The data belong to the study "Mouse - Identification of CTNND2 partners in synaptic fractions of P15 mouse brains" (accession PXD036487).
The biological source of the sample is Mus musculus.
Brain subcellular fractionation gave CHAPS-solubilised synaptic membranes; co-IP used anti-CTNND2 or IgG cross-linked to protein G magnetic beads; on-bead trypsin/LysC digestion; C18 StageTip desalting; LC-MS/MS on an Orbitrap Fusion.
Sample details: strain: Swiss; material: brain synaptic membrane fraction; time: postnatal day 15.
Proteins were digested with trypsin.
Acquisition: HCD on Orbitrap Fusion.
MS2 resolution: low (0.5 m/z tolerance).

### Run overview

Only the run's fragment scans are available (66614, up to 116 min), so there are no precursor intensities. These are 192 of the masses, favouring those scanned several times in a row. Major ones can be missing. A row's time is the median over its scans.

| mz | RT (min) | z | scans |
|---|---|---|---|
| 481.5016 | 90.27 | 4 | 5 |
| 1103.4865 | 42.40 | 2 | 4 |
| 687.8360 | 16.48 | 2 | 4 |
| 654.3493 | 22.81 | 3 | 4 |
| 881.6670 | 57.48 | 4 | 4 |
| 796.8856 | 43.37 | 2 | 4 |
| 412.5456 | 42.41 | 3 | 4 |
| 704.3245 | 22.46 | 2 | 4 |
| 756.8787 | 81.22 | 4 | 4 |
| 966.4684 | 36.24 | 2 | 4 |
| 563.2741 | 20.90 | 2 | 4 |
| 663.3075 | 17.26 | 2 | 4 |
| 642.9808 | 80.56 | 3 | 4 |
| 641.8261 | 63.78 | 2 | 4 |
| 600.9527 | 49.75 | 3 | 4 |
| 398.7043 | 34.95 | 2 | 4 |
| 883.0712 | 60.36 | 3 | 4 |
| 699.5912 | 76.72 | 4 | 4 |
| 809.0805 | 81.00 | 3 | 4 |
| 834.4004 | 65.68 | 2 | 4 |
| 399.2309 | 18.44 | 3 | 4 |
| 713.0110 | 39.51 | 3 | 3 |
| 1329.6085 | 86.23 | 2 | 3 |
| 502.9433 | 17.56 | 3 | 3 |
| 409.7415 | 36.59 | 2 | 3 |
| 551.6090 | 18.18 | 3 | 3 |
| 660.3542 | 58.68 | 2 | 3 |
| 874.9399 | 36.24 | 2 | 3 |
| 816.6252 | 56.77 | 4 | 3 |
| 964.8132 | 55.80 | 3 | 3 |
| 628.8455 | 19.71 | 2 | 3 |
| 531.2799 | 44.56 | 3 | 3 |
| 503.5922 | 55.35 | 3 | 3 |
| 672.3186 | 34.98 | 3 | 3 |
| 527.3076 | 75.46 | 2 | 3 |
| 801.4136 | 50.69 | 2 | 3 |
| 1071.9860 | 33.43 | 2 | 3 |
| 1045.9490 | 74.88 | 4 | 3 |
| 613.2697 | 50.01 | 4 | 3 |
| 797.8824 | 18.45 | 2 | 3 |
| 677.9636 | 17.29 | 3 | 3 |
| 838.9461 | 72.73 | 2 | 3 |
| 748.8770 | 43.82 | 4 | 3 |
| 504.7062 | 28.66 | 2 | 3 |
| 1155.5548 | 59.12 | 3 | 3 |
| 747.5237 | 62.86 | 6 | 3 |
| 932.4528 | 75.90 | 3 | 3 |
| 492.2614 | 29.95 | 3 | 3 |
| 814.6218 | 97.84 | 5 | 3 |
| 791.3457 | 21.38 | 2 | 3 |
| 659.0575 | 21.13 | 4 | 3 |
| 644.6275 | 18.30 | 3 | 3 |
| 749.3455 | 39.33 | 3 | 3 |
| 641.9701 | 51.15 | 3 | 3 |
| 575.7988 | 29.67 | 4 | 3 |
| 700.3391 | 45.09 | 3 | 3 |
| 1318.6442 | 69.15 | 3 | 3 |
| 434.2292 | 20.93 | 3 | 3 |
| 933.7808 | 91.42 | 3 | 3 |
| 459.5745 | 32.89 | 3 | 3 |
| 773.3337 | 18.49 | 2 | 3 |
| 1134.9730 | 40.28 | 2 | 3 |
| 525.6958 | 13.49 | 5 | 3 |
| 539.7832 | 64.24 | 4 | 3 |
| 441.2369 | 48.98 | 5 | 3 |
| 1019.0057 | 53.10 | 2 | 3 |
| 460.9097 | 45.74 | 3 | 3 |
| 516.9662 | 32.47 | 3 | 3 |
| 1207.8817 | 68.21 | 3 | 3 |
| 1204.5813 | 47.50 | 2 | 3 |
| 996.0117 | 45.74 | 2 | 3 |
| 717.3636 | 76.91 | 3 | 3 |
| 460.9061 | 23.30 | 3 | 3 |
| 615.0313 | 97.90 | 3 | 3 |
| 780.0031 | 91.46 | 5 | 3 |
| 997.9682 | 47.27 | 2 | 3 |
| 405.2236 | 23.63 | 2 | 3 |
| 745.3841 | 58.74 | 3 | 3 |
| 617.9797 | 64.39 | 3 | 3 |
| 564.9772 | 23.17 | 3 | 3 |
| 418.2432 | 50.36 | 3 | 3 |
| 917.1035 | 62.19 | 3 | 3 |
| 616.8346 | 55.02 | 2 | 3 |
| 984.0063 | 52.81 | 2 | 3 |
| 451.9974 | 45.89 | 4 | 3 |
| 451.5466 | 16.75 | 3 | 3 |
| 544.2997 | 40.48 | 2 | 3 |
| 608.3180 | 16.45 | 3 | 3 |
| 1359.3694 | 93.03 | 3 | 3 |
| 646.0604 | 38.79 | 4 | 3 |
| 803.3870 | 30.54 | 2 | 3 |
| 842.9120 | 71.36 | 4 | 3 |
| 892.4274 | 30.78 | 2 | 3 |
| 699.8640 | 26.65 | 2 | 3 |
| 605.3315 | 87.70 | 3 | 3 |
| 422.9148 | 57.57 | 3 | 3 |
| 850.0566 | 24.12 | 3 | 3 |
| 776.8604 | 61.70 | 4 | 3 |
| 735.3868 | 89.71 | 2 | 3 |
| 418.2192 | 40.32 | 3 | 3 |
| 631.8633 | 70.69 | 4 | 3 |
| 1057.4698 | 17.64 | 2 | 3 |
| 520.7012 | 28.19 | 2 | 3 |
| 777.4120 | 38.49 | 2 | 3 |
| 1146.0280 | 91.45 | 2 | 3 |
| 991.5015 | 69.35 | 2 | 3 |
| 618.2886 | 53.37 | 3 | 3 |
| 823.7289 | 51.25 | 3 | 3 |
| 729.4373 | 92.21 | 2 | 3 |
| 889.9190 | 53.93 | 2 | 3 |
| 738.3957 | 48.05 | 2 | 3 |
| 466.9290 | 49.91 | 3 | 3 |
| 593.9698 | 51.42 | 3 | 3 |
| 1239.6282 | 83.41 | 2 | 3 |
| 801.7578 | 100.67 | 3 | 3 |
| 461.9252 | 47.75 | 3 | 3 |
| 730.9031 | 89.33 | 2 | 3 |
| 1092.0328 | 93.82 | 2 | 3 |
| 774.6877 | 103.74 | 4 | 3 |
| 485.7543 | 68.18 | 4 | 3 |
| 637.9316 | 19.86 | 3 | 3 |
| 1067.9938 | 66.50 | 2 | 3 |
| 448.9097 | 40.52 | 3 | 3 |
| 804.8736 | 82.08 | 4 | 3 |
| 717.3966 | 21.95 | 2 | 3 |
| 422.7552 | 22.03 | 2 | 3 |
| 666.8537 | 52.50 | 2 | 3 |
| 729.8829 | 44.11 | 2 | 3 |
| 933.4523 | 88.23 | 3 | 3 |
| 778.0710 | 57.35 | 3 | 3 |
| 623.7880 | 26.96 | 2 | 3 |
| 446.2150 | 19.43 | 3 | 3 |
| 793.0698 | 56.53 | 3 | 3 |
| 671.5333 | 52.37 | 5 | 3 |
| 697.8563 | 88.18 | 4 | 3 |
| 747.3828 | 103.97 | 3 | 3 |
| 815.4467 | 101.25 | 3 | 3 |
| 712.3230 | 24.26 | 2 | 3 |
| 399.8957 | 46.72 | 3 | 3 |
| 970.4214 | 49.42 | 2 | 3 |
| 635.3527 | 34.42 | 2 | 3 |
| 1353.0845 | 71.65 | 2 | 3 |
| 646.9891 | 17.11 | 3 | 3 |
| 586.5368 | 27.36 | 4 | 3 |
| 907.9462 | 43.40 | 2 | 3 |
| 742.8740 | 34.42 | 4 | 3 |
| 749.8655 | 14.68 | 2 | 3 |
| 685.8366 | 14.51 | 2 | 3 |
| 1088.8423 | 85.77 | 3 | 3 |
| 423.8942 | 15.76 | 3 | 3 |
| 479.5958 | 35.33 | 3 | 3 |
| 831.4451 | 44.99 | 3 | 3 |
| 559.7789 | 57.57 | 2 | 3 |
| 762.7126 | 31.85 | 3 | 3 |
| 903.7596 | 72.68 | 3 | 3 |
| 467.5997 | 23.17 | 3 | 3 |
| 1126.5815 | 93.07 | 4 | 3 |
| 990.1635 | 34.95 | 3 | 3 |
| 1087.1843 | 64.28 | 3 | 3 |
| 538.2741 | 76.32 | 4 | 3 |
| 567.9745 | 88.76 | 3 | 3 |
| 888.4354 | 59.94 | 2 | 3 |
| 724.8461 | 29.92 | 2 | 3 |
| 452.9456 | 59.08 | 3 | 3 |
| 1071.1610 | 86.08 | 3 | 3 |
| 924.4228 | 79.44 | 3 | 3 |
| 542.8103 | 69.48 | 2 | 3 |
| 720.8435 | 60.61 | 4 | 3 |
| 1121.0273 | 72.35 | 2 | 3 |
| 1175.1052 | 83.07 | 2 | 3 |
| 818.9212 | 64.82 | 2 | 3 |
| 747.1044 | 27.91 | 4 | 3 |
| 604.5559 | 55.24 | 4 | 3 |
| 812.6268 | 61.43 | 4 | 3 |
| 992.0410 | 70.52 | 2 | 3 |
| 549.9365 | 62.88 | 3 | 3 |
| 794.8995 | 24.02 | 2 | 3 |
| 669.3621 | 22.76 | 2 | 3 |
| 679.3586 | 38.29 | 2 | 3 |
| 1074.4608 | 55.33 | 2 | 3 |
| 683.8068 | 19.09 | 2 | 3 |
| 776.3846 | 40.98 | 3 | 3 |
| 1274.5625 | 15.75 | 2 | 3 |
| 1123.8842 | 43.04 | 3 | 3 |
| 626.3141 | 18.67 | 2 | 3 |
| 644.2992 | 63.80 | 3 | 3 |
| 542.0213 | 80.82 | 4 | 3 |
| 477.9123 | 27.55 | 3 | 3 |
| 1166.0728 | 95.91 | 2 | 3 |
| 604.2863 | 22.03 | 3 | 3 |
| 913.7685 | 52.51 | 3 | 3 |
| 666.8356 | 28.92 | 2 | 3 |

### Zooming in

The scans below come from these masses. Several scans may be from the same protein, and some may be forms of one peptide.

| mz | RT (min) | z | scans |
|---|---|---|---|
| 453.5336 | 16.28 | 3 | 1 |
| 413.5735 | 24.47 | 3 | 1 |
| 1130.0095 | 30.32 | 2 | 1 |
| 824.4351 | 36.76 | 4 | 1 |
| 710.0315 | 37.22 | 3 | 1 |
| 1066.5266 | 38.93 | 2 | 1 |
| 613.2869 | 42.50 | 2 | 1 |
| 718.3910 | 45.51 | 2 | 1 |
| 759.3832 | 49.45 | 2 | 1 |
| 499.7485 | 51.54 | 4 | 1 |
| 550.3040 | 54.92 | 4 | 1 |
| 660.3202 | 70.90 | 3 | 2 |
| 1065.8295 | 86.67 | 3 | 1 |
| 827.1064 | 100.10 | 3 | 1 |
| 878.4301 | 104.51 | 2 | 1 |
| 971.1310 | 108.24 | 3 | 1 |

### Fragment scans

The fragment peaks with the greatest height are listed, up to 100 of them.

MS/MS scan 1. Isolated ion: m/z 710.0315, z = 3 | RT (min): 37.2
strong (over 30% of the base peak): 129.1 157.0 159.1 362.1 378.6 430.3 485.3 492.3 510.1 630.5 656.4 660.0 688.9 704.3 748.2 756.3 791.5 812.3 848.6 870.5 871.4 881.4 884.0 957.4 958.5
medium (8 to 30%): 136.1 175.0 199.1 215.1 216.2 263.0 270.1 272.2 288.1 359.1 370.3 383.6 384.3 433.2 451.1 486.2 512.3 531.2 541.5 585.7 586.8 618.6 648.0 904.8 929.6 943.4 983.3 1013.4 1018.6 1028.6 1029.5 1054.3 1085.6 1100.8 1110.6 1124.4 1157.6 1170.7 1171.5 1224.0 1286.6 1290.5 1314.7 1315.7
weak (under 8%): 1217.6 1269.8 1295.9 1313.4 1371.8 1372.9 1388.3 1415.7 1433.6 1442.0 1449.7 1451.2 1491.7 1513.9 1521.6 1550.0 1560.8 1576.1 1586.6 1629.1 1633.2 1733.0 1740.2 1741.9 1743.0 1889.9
Plausible peptides:
  GRISVSLQEEASGGPQTASPR isolated at M+1 [firm]
Peak identities: 157.0: y1-H2O+; 175.0: y1+; 272.2: y2+; 359.1: y3+; 378.6: y7++; 430.3: y4+; 531.2: y5+; 541.5: b10-H2O++; 585.7: b11++; 756.3: y7+; 870.5: y9+; 957.4: y10+ or y19++; 1028.6: y11+; 1029.5: y11+ isotope; 1157.6: y12+; 1170.7: b11+; 1171.5: b11+ isotope; 1286.6: y13+; 1314.7: b13+; 1315.7: b13+ isotope; 1371.8: b14+; 1372.9: b14+ isotope

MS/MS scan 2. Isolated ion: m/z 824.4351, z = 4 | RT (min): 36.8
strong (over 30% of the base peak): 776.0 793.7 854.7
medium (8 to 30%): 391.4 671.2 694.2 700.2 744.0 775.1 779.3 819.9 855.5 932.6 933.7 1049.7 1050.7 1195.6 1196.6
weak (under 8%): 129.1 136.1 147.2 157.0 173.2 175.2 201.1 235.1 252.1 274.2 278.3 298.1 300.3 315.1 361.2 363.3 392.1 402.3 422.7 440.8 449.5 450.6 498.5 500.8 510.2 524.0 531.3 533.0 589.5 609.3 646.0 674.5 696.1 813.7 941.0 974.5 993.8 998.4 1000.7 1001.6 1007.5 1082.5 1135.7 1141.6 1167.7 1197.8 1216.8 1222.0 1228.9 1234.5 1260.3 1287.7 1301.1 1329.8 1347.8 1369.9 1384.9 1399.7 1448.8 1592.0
Plausible peptides:
  ASRPLSASQPSLPHGVPAPSPAASARPASSSTPR isolated at M+2 [good]
Peak identities: 175.2: y1+; 274.2: y5++; 298.1: b3-NH3+; 315.1: b3+; 498.5: b10++; 694.2: y22-H2O+++; 700.2: y22+++; 744.0: b15++; 779.3: b25+++; 793.7: b16++; 854.7: y18++; 932.6: y20++; 1049.7: y22++; 1082.5: b11+; 1195.6: b12+; 1196.6: b12+ isotope

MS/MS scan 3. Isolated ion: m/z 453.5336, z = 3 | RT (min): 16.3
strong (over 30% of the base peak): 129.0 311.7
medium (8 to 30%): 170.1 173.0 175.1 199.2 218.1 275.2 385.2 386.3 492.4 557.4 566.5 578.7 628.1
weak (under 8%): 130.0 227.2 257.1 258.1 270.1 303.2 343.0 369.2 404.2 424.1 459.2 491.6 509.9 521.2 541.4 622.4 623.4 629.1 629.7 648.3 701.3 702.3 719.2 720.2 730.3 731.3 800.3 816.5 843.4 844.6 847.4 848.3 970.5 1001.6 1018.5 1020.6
Plausible peptides:
  NMMAACDPRHGR [firm]
Peak identities: 175.1: y1+; 218.1: a2+; 275.2: y7-H2O+++ or y7-NH3+++; 311.7: b6++; 557.4: y10++

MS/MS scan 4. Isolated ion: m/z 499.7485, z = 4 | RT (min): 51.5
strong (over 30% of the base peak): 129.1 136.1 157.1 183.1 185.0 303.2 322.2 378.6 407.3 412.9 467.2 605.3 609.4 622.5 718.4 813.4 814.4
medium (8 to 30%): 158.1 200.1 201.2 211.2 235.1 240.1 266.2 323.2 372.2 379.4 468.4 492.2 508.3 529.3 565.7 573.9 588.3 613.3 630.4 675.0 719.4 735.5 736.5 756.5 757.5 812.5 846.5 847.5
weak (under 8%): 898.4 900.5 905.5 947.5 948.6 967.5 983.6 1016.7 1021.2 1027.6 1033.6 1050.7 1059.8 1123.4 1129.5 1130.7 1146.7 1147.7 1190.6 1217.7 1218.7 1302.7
Plausible peptides:
  QVEQYMSFHKLPADFR [firm]
Peak identities: 136.1: imm Y; 157.1: y1-H2O+; 200.1: a2+; 211.2: b2-NH3+; 303.2: y5++; 322.2: y2+; 467.2: b4-H2O+; 492.2: y8++; 508.3: y4+; 565.7: y9++; 588.3: y5-NH3+; 605.3: y5+; 609.4: y10++; 630.4: b5-H2O+; 675.0: y11++; 718.4: y6+; 719.4: y6+ isotope; 756.5: y12++; 846.5: y7+; 847.5: y7+ isotope; 983.6: y8+; 1130.7: y9+; 1217.7: y10+; 1218.7: y10+ isotope

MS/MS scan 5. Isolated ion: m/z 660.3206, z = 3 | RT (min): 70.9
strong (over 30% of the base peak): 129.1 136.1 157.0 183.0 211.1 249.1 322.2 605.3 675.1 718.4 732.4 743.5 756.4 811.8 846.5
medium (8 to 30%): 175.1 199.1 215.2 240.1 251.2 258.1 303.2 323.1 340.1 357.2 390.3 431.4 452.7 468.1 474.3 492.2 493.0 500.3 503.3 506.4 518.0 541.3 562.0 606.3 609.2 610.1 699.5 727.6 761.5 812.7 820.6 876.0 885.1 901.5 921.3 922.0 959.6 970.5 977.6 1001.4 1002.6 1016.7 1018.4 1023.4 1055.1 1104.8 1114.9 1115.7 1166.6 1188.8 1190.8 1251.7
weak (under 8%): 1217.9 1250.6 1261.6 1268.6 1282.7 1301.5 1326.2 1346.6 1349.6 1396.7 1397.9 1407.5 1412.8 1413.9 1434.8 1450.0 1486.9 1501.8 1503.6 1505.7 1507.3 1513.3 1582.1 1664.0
Compared with scan 4, the neutral mass is about 17.02 Da lighter. Recurring here: scan 4's y5+, y5++, y6+, y7+, y8++, y10++, y11++ and y12++.
Plausible peptides:
  (-17.03)-QVEQYMSFHKLPADFR [firm]
Peak identities: 136.1: imm Y; 175.1: y1+; 183.0: a2+; 211.1: b2+; 303.2: y5++; 322.2: y2+; 340.1: b3+; 468.1: b4+; 492.2: y8++; 605.3: y5+; 606.3: y5+ isotope; 609.2: y10++; 675.1: y11++; 718.4: y6+; 756.4: y12++; 820.6: y13++ or b14-H2O++; 846.5: y7+; 876.0: y14-H2O++; 885.1: y14++; 1261.6: b10+; 1346.6: a11+

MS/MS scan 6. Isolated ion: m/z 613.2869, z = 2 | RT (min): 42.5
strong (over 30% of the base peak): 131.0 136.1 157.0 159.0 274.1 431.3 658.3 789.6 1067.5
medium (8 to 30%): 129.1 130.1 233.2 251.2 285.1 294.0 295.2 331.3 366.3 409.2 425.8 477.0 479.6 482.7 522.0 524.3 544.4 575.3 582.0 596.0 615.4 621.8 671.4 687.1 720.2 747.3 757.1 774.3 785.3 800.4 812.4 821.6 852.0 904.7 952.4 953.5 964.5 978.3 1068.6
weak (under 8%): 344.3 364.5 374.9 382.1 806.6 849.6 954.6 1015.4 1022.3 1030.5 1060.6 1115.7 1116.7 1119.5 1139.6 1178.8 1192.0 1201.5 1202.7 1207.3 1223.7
Plausible peptides:
  SADYMNLHFK [firm]
Peak identities: 129.1: y1-H2O+; 131.0: a2+; 136.1: imm Y; 159.0: b2+; 274.1: b3+; 294.0: y2+; 409.2: a4+; 431.3: y3+; 477.0: y7++; 544.4: y4+; 658.3: y5+; 789.6: y6+; 952.4: y7+; 953.5: y7+ isotope; 1067.5: y8+; 1068.6: y8+ isotope

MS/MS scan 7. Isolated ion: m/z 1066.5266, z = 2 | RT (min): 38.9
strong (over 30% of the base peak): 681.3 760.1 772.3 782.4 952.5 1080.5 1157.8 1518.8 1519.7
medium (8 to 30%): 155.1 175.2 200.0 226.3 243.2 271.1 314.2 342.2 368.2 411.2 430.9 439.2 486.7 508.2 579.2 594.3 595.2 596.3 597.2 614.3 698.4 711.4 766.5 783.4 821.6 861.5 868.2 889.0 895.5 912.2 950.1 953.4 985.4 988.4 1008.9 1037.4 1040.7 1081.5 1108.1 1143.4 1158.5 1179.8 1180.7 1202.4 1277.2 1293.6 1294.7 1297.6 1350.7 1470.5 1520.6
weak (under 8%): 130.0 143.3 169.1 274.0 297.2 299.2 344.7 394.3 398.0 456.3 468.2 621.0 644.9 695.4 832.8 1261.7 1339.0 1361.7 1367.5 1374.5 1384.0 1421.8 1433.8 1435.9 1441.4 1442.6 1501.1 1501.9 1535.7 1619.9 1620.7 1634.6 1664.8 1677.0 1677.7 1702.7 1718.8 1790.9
Plausible peptides:
  AGAAANGTPQNVQGITSYQQR [firm]
Peak identities: 175.2: y1+; 200.0: b3+; 243.2: a4+; 271.1: b4+; 314.2: a5+; 342.2: b5+; 439.2: b6-NH3+; 456.3: b6+; 594.3: y4+; 596.3: b8-H2O+; 614.3: b8+; 681.3: y5+; 711.4: b9+; 760.1: y13++; 782.4: y6+; 783.4: y6+ isotope; 895.5: y7+; 952.5: y8+; 953.4: b11+; 1080.5: y9+; 1081.5: y9+ isotope; 1293.6: y11+; 1294.7: y11+ isotope; 1350.7: b15+; 1421.8: y12+; 1433.8: b16-H2O+; 1518.8: y13+; 1519.7: y13+ isotope; 1619.9: y14+; 1620.7: y14+ isotope; 1677.0: y15+; 1790.9: y16+

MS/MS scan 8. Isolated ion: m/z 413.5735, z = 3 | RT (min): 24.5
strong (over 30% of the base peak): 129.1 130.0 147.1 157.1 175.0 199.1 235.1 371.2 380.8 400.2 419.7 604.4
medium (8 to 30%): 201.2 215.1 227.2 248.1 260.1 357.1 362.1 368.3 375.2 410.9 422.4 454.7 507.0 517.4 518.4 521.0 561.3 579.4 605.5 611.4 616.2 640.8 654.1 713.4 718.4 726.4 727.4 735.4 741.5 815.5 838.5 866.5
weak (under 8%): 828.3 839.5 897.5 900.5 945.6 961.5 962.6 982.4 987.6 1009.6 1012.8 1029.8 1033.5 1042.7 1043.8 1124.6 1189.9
Plausible peptides:
  LLSSPHSASVLK [firm]
Peak identities: 129.1: y1-H2O+; 147.1: y1+; 199.1: a2+; 201.2: b4++; 227.2: b2+; 248.1: y7+++; 260.1: y2+; 362.1: b7++ or y7-H2O++; 371.2: y7++; 410.9: y8-H2O++; 419.7: y8++; 507.0: y10++; 517.4: y5+; 604.4: y6+; 605.5: y6+ isotope; 741.5: y7+; 838.5: y8+; 839.5: y8+ isotope; 961.5: b10-H2O+; 962.6: b10-H2O+ isotope

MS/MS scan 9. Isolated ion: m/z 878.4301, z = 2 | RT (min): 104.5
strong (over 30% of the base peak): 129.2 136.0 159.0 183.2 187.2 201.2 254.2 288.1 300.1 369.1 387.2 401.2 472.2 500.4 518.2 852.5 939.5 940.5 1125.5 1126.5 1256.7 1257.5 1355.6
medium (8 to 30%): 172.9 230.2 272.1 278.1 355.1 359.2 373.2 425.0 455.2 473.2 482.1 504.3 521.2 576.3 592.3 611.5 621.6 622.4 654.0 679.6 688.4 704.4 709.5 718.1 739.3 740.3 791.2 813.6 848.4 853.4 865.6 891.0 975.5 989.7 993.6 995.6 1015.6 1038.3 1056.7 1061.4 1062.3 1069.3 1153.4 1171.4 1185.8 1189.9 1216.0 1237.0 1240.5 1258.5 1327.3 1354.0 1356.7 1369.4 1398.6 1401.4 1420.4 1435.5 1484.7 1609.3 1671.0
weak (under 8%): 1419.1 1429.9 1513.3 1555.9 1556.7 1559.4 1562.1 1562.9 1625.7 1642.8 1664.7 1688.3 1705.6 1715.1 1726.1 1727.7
Plausible peptides:
  ISAEVMWSLFAQDMK [good]
Peak identities: 129.2: y1-H2O+; 159.0: imm W; 183.2: b2-H2O+; 201.2: b2+; 254.2: b3-H2O+; 272.1: b3+; 278.1: y2+; 373.2: a4+; 401.2: b4+; 500.4: b5+; 521.2: y4+; 592.3: y5+; 739.3: y6+; 852.5: y7+; 939.5: y8+; 940.5: y8+ isotope; 1125.5: y9+; 1126.5: y9+ isotope; 1256.7: y10+; 1257.5: y10+ isotope; 1355.6: y11+; 1356.7: y11+ isotope; 1484.7: y12+; 1555.9: y13+; 1625.7: y14-NH3+; 1642.8: y14+

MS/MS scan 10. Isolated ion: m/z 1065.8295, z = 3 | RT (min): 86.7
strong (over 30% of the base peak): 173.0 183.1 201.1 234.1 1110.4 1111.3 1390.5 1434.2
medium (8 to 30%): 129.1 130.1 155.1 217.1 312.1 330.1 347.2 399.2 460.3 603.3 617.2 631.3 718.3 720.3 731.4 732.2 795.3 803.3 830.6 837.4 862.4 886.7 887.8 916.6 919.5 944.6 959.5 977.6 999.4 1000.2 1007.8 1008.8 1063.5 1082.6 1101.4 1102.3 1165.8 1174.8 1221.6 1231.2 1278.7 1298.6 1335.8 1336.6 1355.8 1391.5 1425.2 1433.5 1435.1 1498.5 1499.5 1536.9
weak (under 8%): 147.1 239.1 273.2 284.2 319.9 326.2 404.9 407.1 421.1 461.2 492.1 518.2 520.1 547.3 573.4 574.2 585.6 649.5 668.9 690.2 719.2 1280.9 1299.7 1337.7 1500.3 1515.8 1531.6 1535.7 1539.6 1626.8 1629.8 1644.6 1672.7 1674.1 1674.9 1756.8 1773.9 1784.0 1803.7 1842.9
Plausible peptides:
  ESE(-18.01)SCDCLQGFQLTHSLGGGTGSGMGTLLISK [speculative]
  ESES(-18.01)CDCLQGFQLTHSLGGGTGSGMGTLLISK [speculative]
  E(-18.01)SESCDCLQGFQLTHSLGGGTGSGMGTLLISK [speculative]
  ES(-18.01)ESCDCLQGFQLTHSLGGGTGSGMGTLLISK [speculative]
Too few site-determining ions to place the modification firmly.
Peak identities for the leading candidate: 129.1: y1-H2O+; 130.1: y1-NH3+; 147.1: y1+; 217.1: b2+; 234.1: y2+; 347.2: y3+; 460.3: y4+; 461.2: y4+ isotope; 518.2: b5+; 573.4: y5+; 731.4: y7+; 732.2: y7+ isotope; 837.4: y18++; 862.4: y8+; 919.5: y9+; 959.5: b18++; 1063.5: y11+; 1110.4: y23++; 1221.6: y13+; 1278.7: y14+; 1425.2: b29++; 1434.2: y29++; 1535.7: y17+; 1672.7: y18+; 1756.8: y19-NH3+; 1773.9: y19+; 1842.9: b17-H2O+

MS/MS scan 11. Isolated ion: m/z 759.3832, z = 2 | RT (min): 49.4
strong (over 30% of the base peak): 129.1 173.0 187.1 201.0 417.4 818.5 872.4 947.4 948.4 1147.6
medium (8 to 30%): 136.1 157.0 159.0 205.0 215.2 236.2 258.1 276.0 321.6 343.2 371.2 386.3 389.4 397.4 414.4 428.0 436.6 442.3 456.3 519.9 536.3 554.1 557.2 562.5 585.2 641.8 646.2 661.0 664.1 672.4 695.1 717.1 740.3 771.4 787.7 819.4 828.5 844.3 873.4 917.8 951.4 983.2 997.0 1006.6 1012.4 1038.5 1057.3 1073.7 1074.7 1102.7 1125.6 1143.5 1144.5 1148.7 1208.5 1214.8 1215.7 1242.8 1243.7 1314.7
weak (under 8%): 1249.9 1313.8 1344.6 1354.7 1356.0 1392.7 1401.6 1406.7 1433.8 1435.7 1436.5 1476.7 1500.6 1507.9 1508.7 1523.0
Plausible peptides:
  RFLPQETPSSVADA [firm]
Peak identities: 129.1: a1+; 187.1: y2-H2O+; 205.0: y2+; 258.1: y3-H2O+; 276.0: y3+; 389.4: a3+; 417.4: b3+; 646.2: y7+; 771.4: b6+; 872.4: b7+; 873.4: b7+ isotope; 951.4: b8-H2O+; 1038.5: b9-H2O+; 1125.6: b10-H2O+; 1143.5: b10+; 1144.5: b10+ isotope; 1242.8: b11+; 1243.7: b11+ isotope; 1313.8: b12+; 1344.6: y13-NH3+

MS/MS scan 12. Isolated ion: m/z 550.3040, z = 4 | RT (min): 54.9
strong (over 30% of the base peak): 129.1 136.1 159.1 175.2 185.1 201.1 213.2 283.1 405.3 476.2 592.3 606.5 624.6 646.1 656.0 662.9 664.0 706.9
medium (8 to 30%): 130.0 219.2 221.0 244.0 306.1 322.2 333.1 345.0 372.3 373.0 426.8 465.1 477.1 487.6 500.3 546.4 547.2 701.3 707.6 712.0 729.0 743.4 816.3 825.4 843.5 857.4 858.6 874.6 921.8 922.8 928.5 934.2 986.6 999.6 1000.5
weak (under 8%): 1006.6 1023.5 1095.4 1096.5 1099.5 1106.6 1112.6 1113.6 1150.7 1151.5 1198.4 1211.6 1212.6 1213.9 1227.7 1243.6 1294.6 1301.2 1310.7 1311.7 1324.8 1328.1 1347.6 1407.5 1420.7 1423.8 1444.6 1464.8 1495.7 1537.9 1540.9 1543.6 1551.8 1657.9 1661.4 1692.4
Plausible peptides:
  VIKEEERVDILVNNAAVMR [firm]
Peak identities: 175.2: y1+; 185.1: a2+; 213.2: b2+; 306.1: y2+; 405.3: y3+; 476.2: y4+; 477.1: y4+ isotope; 606.5: b10++; 662.9: b11++ or y17+++; 857.4: y8-NH3+; 874.6: y8+; 1211.6: b10+; 1324.8: b11+; 1423.8: b12+; 1537.9: b13+

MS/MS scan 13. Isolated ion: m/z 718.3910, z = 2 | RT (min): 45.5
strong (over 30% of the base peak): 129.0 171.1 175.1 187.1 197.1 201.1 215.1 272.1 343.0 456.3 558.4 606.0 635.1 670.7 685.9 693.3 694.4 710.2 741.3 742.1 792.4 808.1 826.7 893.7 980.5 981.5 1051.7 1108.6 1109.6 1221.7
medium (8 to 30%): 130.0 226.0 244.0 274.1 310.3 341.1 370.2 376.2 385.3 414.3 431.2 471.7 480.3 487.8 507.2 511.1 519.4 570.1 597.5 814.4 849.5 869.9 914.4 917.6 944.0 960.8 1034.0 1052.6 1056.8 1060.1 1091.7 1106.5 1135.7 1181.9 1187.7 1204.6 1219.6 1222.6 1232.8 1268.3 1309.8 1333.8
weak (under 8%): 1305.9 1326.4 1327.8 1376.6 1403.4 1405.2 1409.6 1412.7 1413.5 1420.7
Plausible peptides:
  ITLGASTVSSVSSAR [firm]
Peak identities: 175.1: y1+; 187.1: a2+; 197.1: b2-H2O+; 215.1: b2+; 310.3: b3-H2O+; 385.3: b4+; 456.3: b5+; 519.4: y5+; 693.3: y7+; 710.2: p-NH3++; 792.4: y8+; 917.6: b10+; 980.5: y10+; 981.5: y10+ isotope; 1051.7: y11+; 1052.6: y11+ isotope; 1108.6: y12+; 1109.6: y12+ isotope; 1204.6: y13-NH3+; 1221.7: y13+; 1222.6: y13+ isotope

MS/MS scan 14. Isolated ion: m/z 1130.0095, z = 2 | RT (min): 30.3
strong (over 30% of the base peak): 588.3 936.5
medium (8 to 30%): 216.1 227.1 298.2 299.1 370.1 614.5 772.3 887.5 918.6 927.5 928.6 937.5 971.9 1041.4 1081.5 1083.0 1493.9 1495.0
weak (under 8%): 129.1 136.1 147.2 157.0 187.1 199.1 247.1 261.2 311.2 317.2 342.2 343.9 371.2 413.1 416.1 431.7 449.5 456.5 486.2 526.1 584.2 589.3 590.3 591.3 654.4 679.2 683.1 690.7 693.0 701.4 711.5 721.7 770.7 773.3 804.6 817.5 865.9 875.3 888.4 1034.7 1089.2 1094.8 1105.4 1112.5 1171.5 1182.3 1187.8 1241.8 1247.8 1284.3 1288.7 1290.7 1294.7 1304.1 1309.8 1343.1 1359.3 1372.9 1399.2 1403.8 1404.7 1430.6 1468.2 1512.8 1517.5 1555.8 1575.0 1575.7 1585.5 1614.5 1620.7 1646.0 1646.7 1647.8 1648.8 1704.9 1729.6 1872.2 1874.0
Plausible peptides:
  SQTAPEAGNDTGNEDAIGGNVNK [firm]
Peak identities: 129.1: y1-H2O+; 147.2: y1+; 199.1: b2-NH3+; 216.1: b2+; 261.2: y2+; 299.1: b3-H2O+; 317.2: b3+; 342.2: y3-H2O+; 370.1: b4-H2O+; 588.3: y6+; 589.3: y6+ isotope; 614.5: b6+; 701.4: y7+; 772.3: y8+; 887.5: y9+; 888.4: y9+ isotope; 927.5: y19-H2O++; 936.5: y19++; 971.9: y20++; 1187.8: y12+; 1288.7: y13+; 1403.8: y14+; 1404.7: y14+ isotope

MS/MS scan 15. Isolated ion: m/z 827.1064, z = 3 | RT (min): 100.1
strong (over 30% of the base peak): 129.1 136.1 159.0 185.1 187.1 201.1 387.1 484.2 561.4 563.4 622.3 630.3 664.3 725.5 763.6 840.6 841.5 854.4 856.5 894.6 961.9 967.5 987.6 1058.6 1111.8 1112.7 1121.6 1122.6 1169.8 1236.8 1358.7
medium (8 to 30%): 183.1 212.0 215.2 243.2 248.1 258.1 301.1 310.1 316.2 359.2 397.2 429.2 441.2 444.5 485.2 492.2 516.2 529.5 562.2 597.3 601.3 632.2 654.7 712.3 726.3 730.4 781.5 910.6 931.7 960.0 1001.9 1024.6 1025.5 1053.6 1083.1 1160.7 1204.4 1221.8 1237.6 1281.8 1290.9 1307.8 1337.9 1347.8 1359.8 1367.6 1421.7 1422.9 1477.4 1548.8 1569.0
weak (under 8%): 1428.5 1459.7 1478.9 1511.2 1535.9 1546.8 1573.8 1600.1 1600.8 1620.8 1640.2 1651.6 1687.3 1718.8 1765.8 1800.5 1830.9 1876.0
Plausible peptides:
  KLVASMPLFANADPNFVTAMLTK [firm]
Peak identities: 129.1: y1-H2O+; 248.1: y2+; 316.2: b6++; 492.2: y4+; 561.4: y10++; 563.4: y5+; 622.3: b12++; 630.3: b6+; 654.7: y12++; 664.3: y6+; 763.6: y7+; 840.6: b8+; 841.5: b8+ isotope; 910.6: y8+; 987.6: b9+; 1024.6: y9+; 1025.5: y19-H2O++; 1058.6: b10+; 1121.6: y10+; 1122.6: y10+ isotope; 1236.8: y11+; 1237.6: y11+ isotope; 1307.8: y12+; 1358.7: b13+; 1359.8: b13+ isotope; 1421.7: y13+; 1422.9: y13+ isotope

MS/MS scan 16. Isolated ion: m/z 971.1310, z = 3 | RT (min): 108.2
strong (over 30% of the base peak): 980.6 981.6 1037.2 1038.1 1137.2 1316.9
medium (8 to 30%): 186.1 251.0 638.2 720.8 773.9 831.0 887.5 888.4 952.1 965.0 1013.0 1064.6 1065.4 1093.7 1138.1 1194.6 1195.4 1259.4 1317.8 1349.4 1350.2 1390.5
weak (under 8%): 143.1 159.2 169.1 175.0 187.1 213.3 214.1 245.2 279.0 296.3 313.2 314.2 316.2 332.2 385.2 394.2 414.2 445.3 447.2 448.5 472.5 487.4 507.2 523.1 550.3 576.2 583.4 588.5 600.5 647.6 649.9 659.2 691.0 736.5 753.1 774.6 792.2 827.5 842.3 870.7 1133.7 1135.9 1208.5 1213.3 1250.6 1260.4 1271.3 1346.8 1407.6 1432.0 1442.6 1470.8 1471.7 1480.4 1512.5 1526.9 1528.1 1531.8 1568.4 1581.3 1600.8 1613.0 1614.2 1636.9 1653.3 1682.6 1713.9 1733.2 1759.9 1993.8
Plausible peptides:
  MFDEDSILGELNGPLREEIVNFNCR isolated at M+1 [firm]
Peak identities: 175.0: y1+; 251.0: a2+; 279.0: b2+; 394.2: b3+; 523.1: b4+; 638.2: b5+; 773.9: y13++; 831.0: y14++; 887.5: y15++; 952.1: y16++; 965.0: p-H2O+++; 980.6: y17++; 1037.2: y18++; 1093.7: y19++; 1137.2: y20++; 1194.6: y21++; 1250.6: b11+; 1259.4: y22++; 1316.9: y23++; 1390.5: y24++

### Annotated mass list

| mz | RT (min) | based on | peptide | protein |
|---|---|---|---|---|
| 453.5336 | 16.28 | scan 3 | NMMAACDPRHGR | Tubb2a (or a close relative) |
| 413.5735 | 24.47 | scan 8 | LLSSPHSASVLK | Npas3 |
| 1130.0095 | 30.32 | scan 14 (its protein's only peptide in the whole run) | SQTAPEAGNDTGNEDAIGGNVNK | Agbl4 (rests on one peptide) |
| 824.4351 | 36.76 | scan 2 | ASRPLSASQPSLPHGVPAPSPAASARPASSSTPR isolated at M+2 | Hcn2 |
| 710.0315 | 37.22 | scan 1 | GRISVSLQEEASGGPQTASPR isolated at M+1 | Pnpla6 |
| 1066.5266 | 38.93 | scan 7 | AGAAANGTPQNVQGITSYQQR | Npas3 |
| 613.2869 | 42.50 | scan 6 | SADYMNLHFK | Unc13a (or a close relative) |
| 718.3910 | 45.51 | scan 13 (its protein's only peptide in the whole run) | ITLGASTVSSVSSAR | Celsr3 (rests on one peptide) |
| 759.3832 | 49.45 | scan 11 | RFLPQETPSSVADA | Pnpla6 |
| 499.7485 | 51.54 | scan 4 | QVEQYMSFHKLPADFR | Hcn2 |
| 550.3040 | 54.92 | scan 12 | VIKEEERVDILVNNAAVMR | Rdh13 |
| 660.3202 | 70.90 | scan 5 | (-17.03)-QVEQYMSFHKLPADFR | Hcn2 |
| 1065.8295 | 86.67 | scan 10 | ESE(-18.01)SCDCLQGFQLTHSLGGGTGSGMGTLLISK (site uncertain) | Tubb2a (or a close relative) |
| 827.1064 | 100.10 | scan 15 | KLVASMPLFANADPNFVTAMLTK | Hcn2 |
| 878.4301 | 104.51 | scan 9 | ISAEVMWSLFAQDMK | Unc13a |
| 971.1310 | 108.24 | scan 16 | MFDEDSILGELNGPLREEIVNFNCR isolated at M+1 | Hcn2 |

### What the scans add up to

- Scans 1 and 11: 2 peptides of Patatin-like phospholipase domain-containing protein 6 (Pnpla6, Q3TRM4). These scans cover residues 428-448 and 1342-1355 of its 1355 residues.
- Scans 2, 4, 5, 15 and 16: 4 peptides of Potassium/sodium hyperpolarization-activated cyclic nucleotide-gated channel 2 (Hcn2, O88703). These scans cover residues 455-470, 485-532 and 788-821 of its 863 residues.
- Scans 3 and 10: 2 peptides of Tubulin beta-2A chain (Tubb2a, Q7TMM9). These scans cover residues 123-154 and 298-309 of its 445 residues. Each could also come from a close relative.
- Scans 6 and 9: 2 peptides of Protein unc-13 homolog A (Unc13a, Q4KUS2). These scans cover residues 1091-1105 and 1119-1128 of its 1712 residues. 1 of the peptides could also come from a close relative.
- Scans 7 and 8: 2 peptides of Neuronal PAS domain-containing protein 3 (Npas3, Q9QZQ0). These scans cover residues 4-24 and 640-651 of its 925 residues.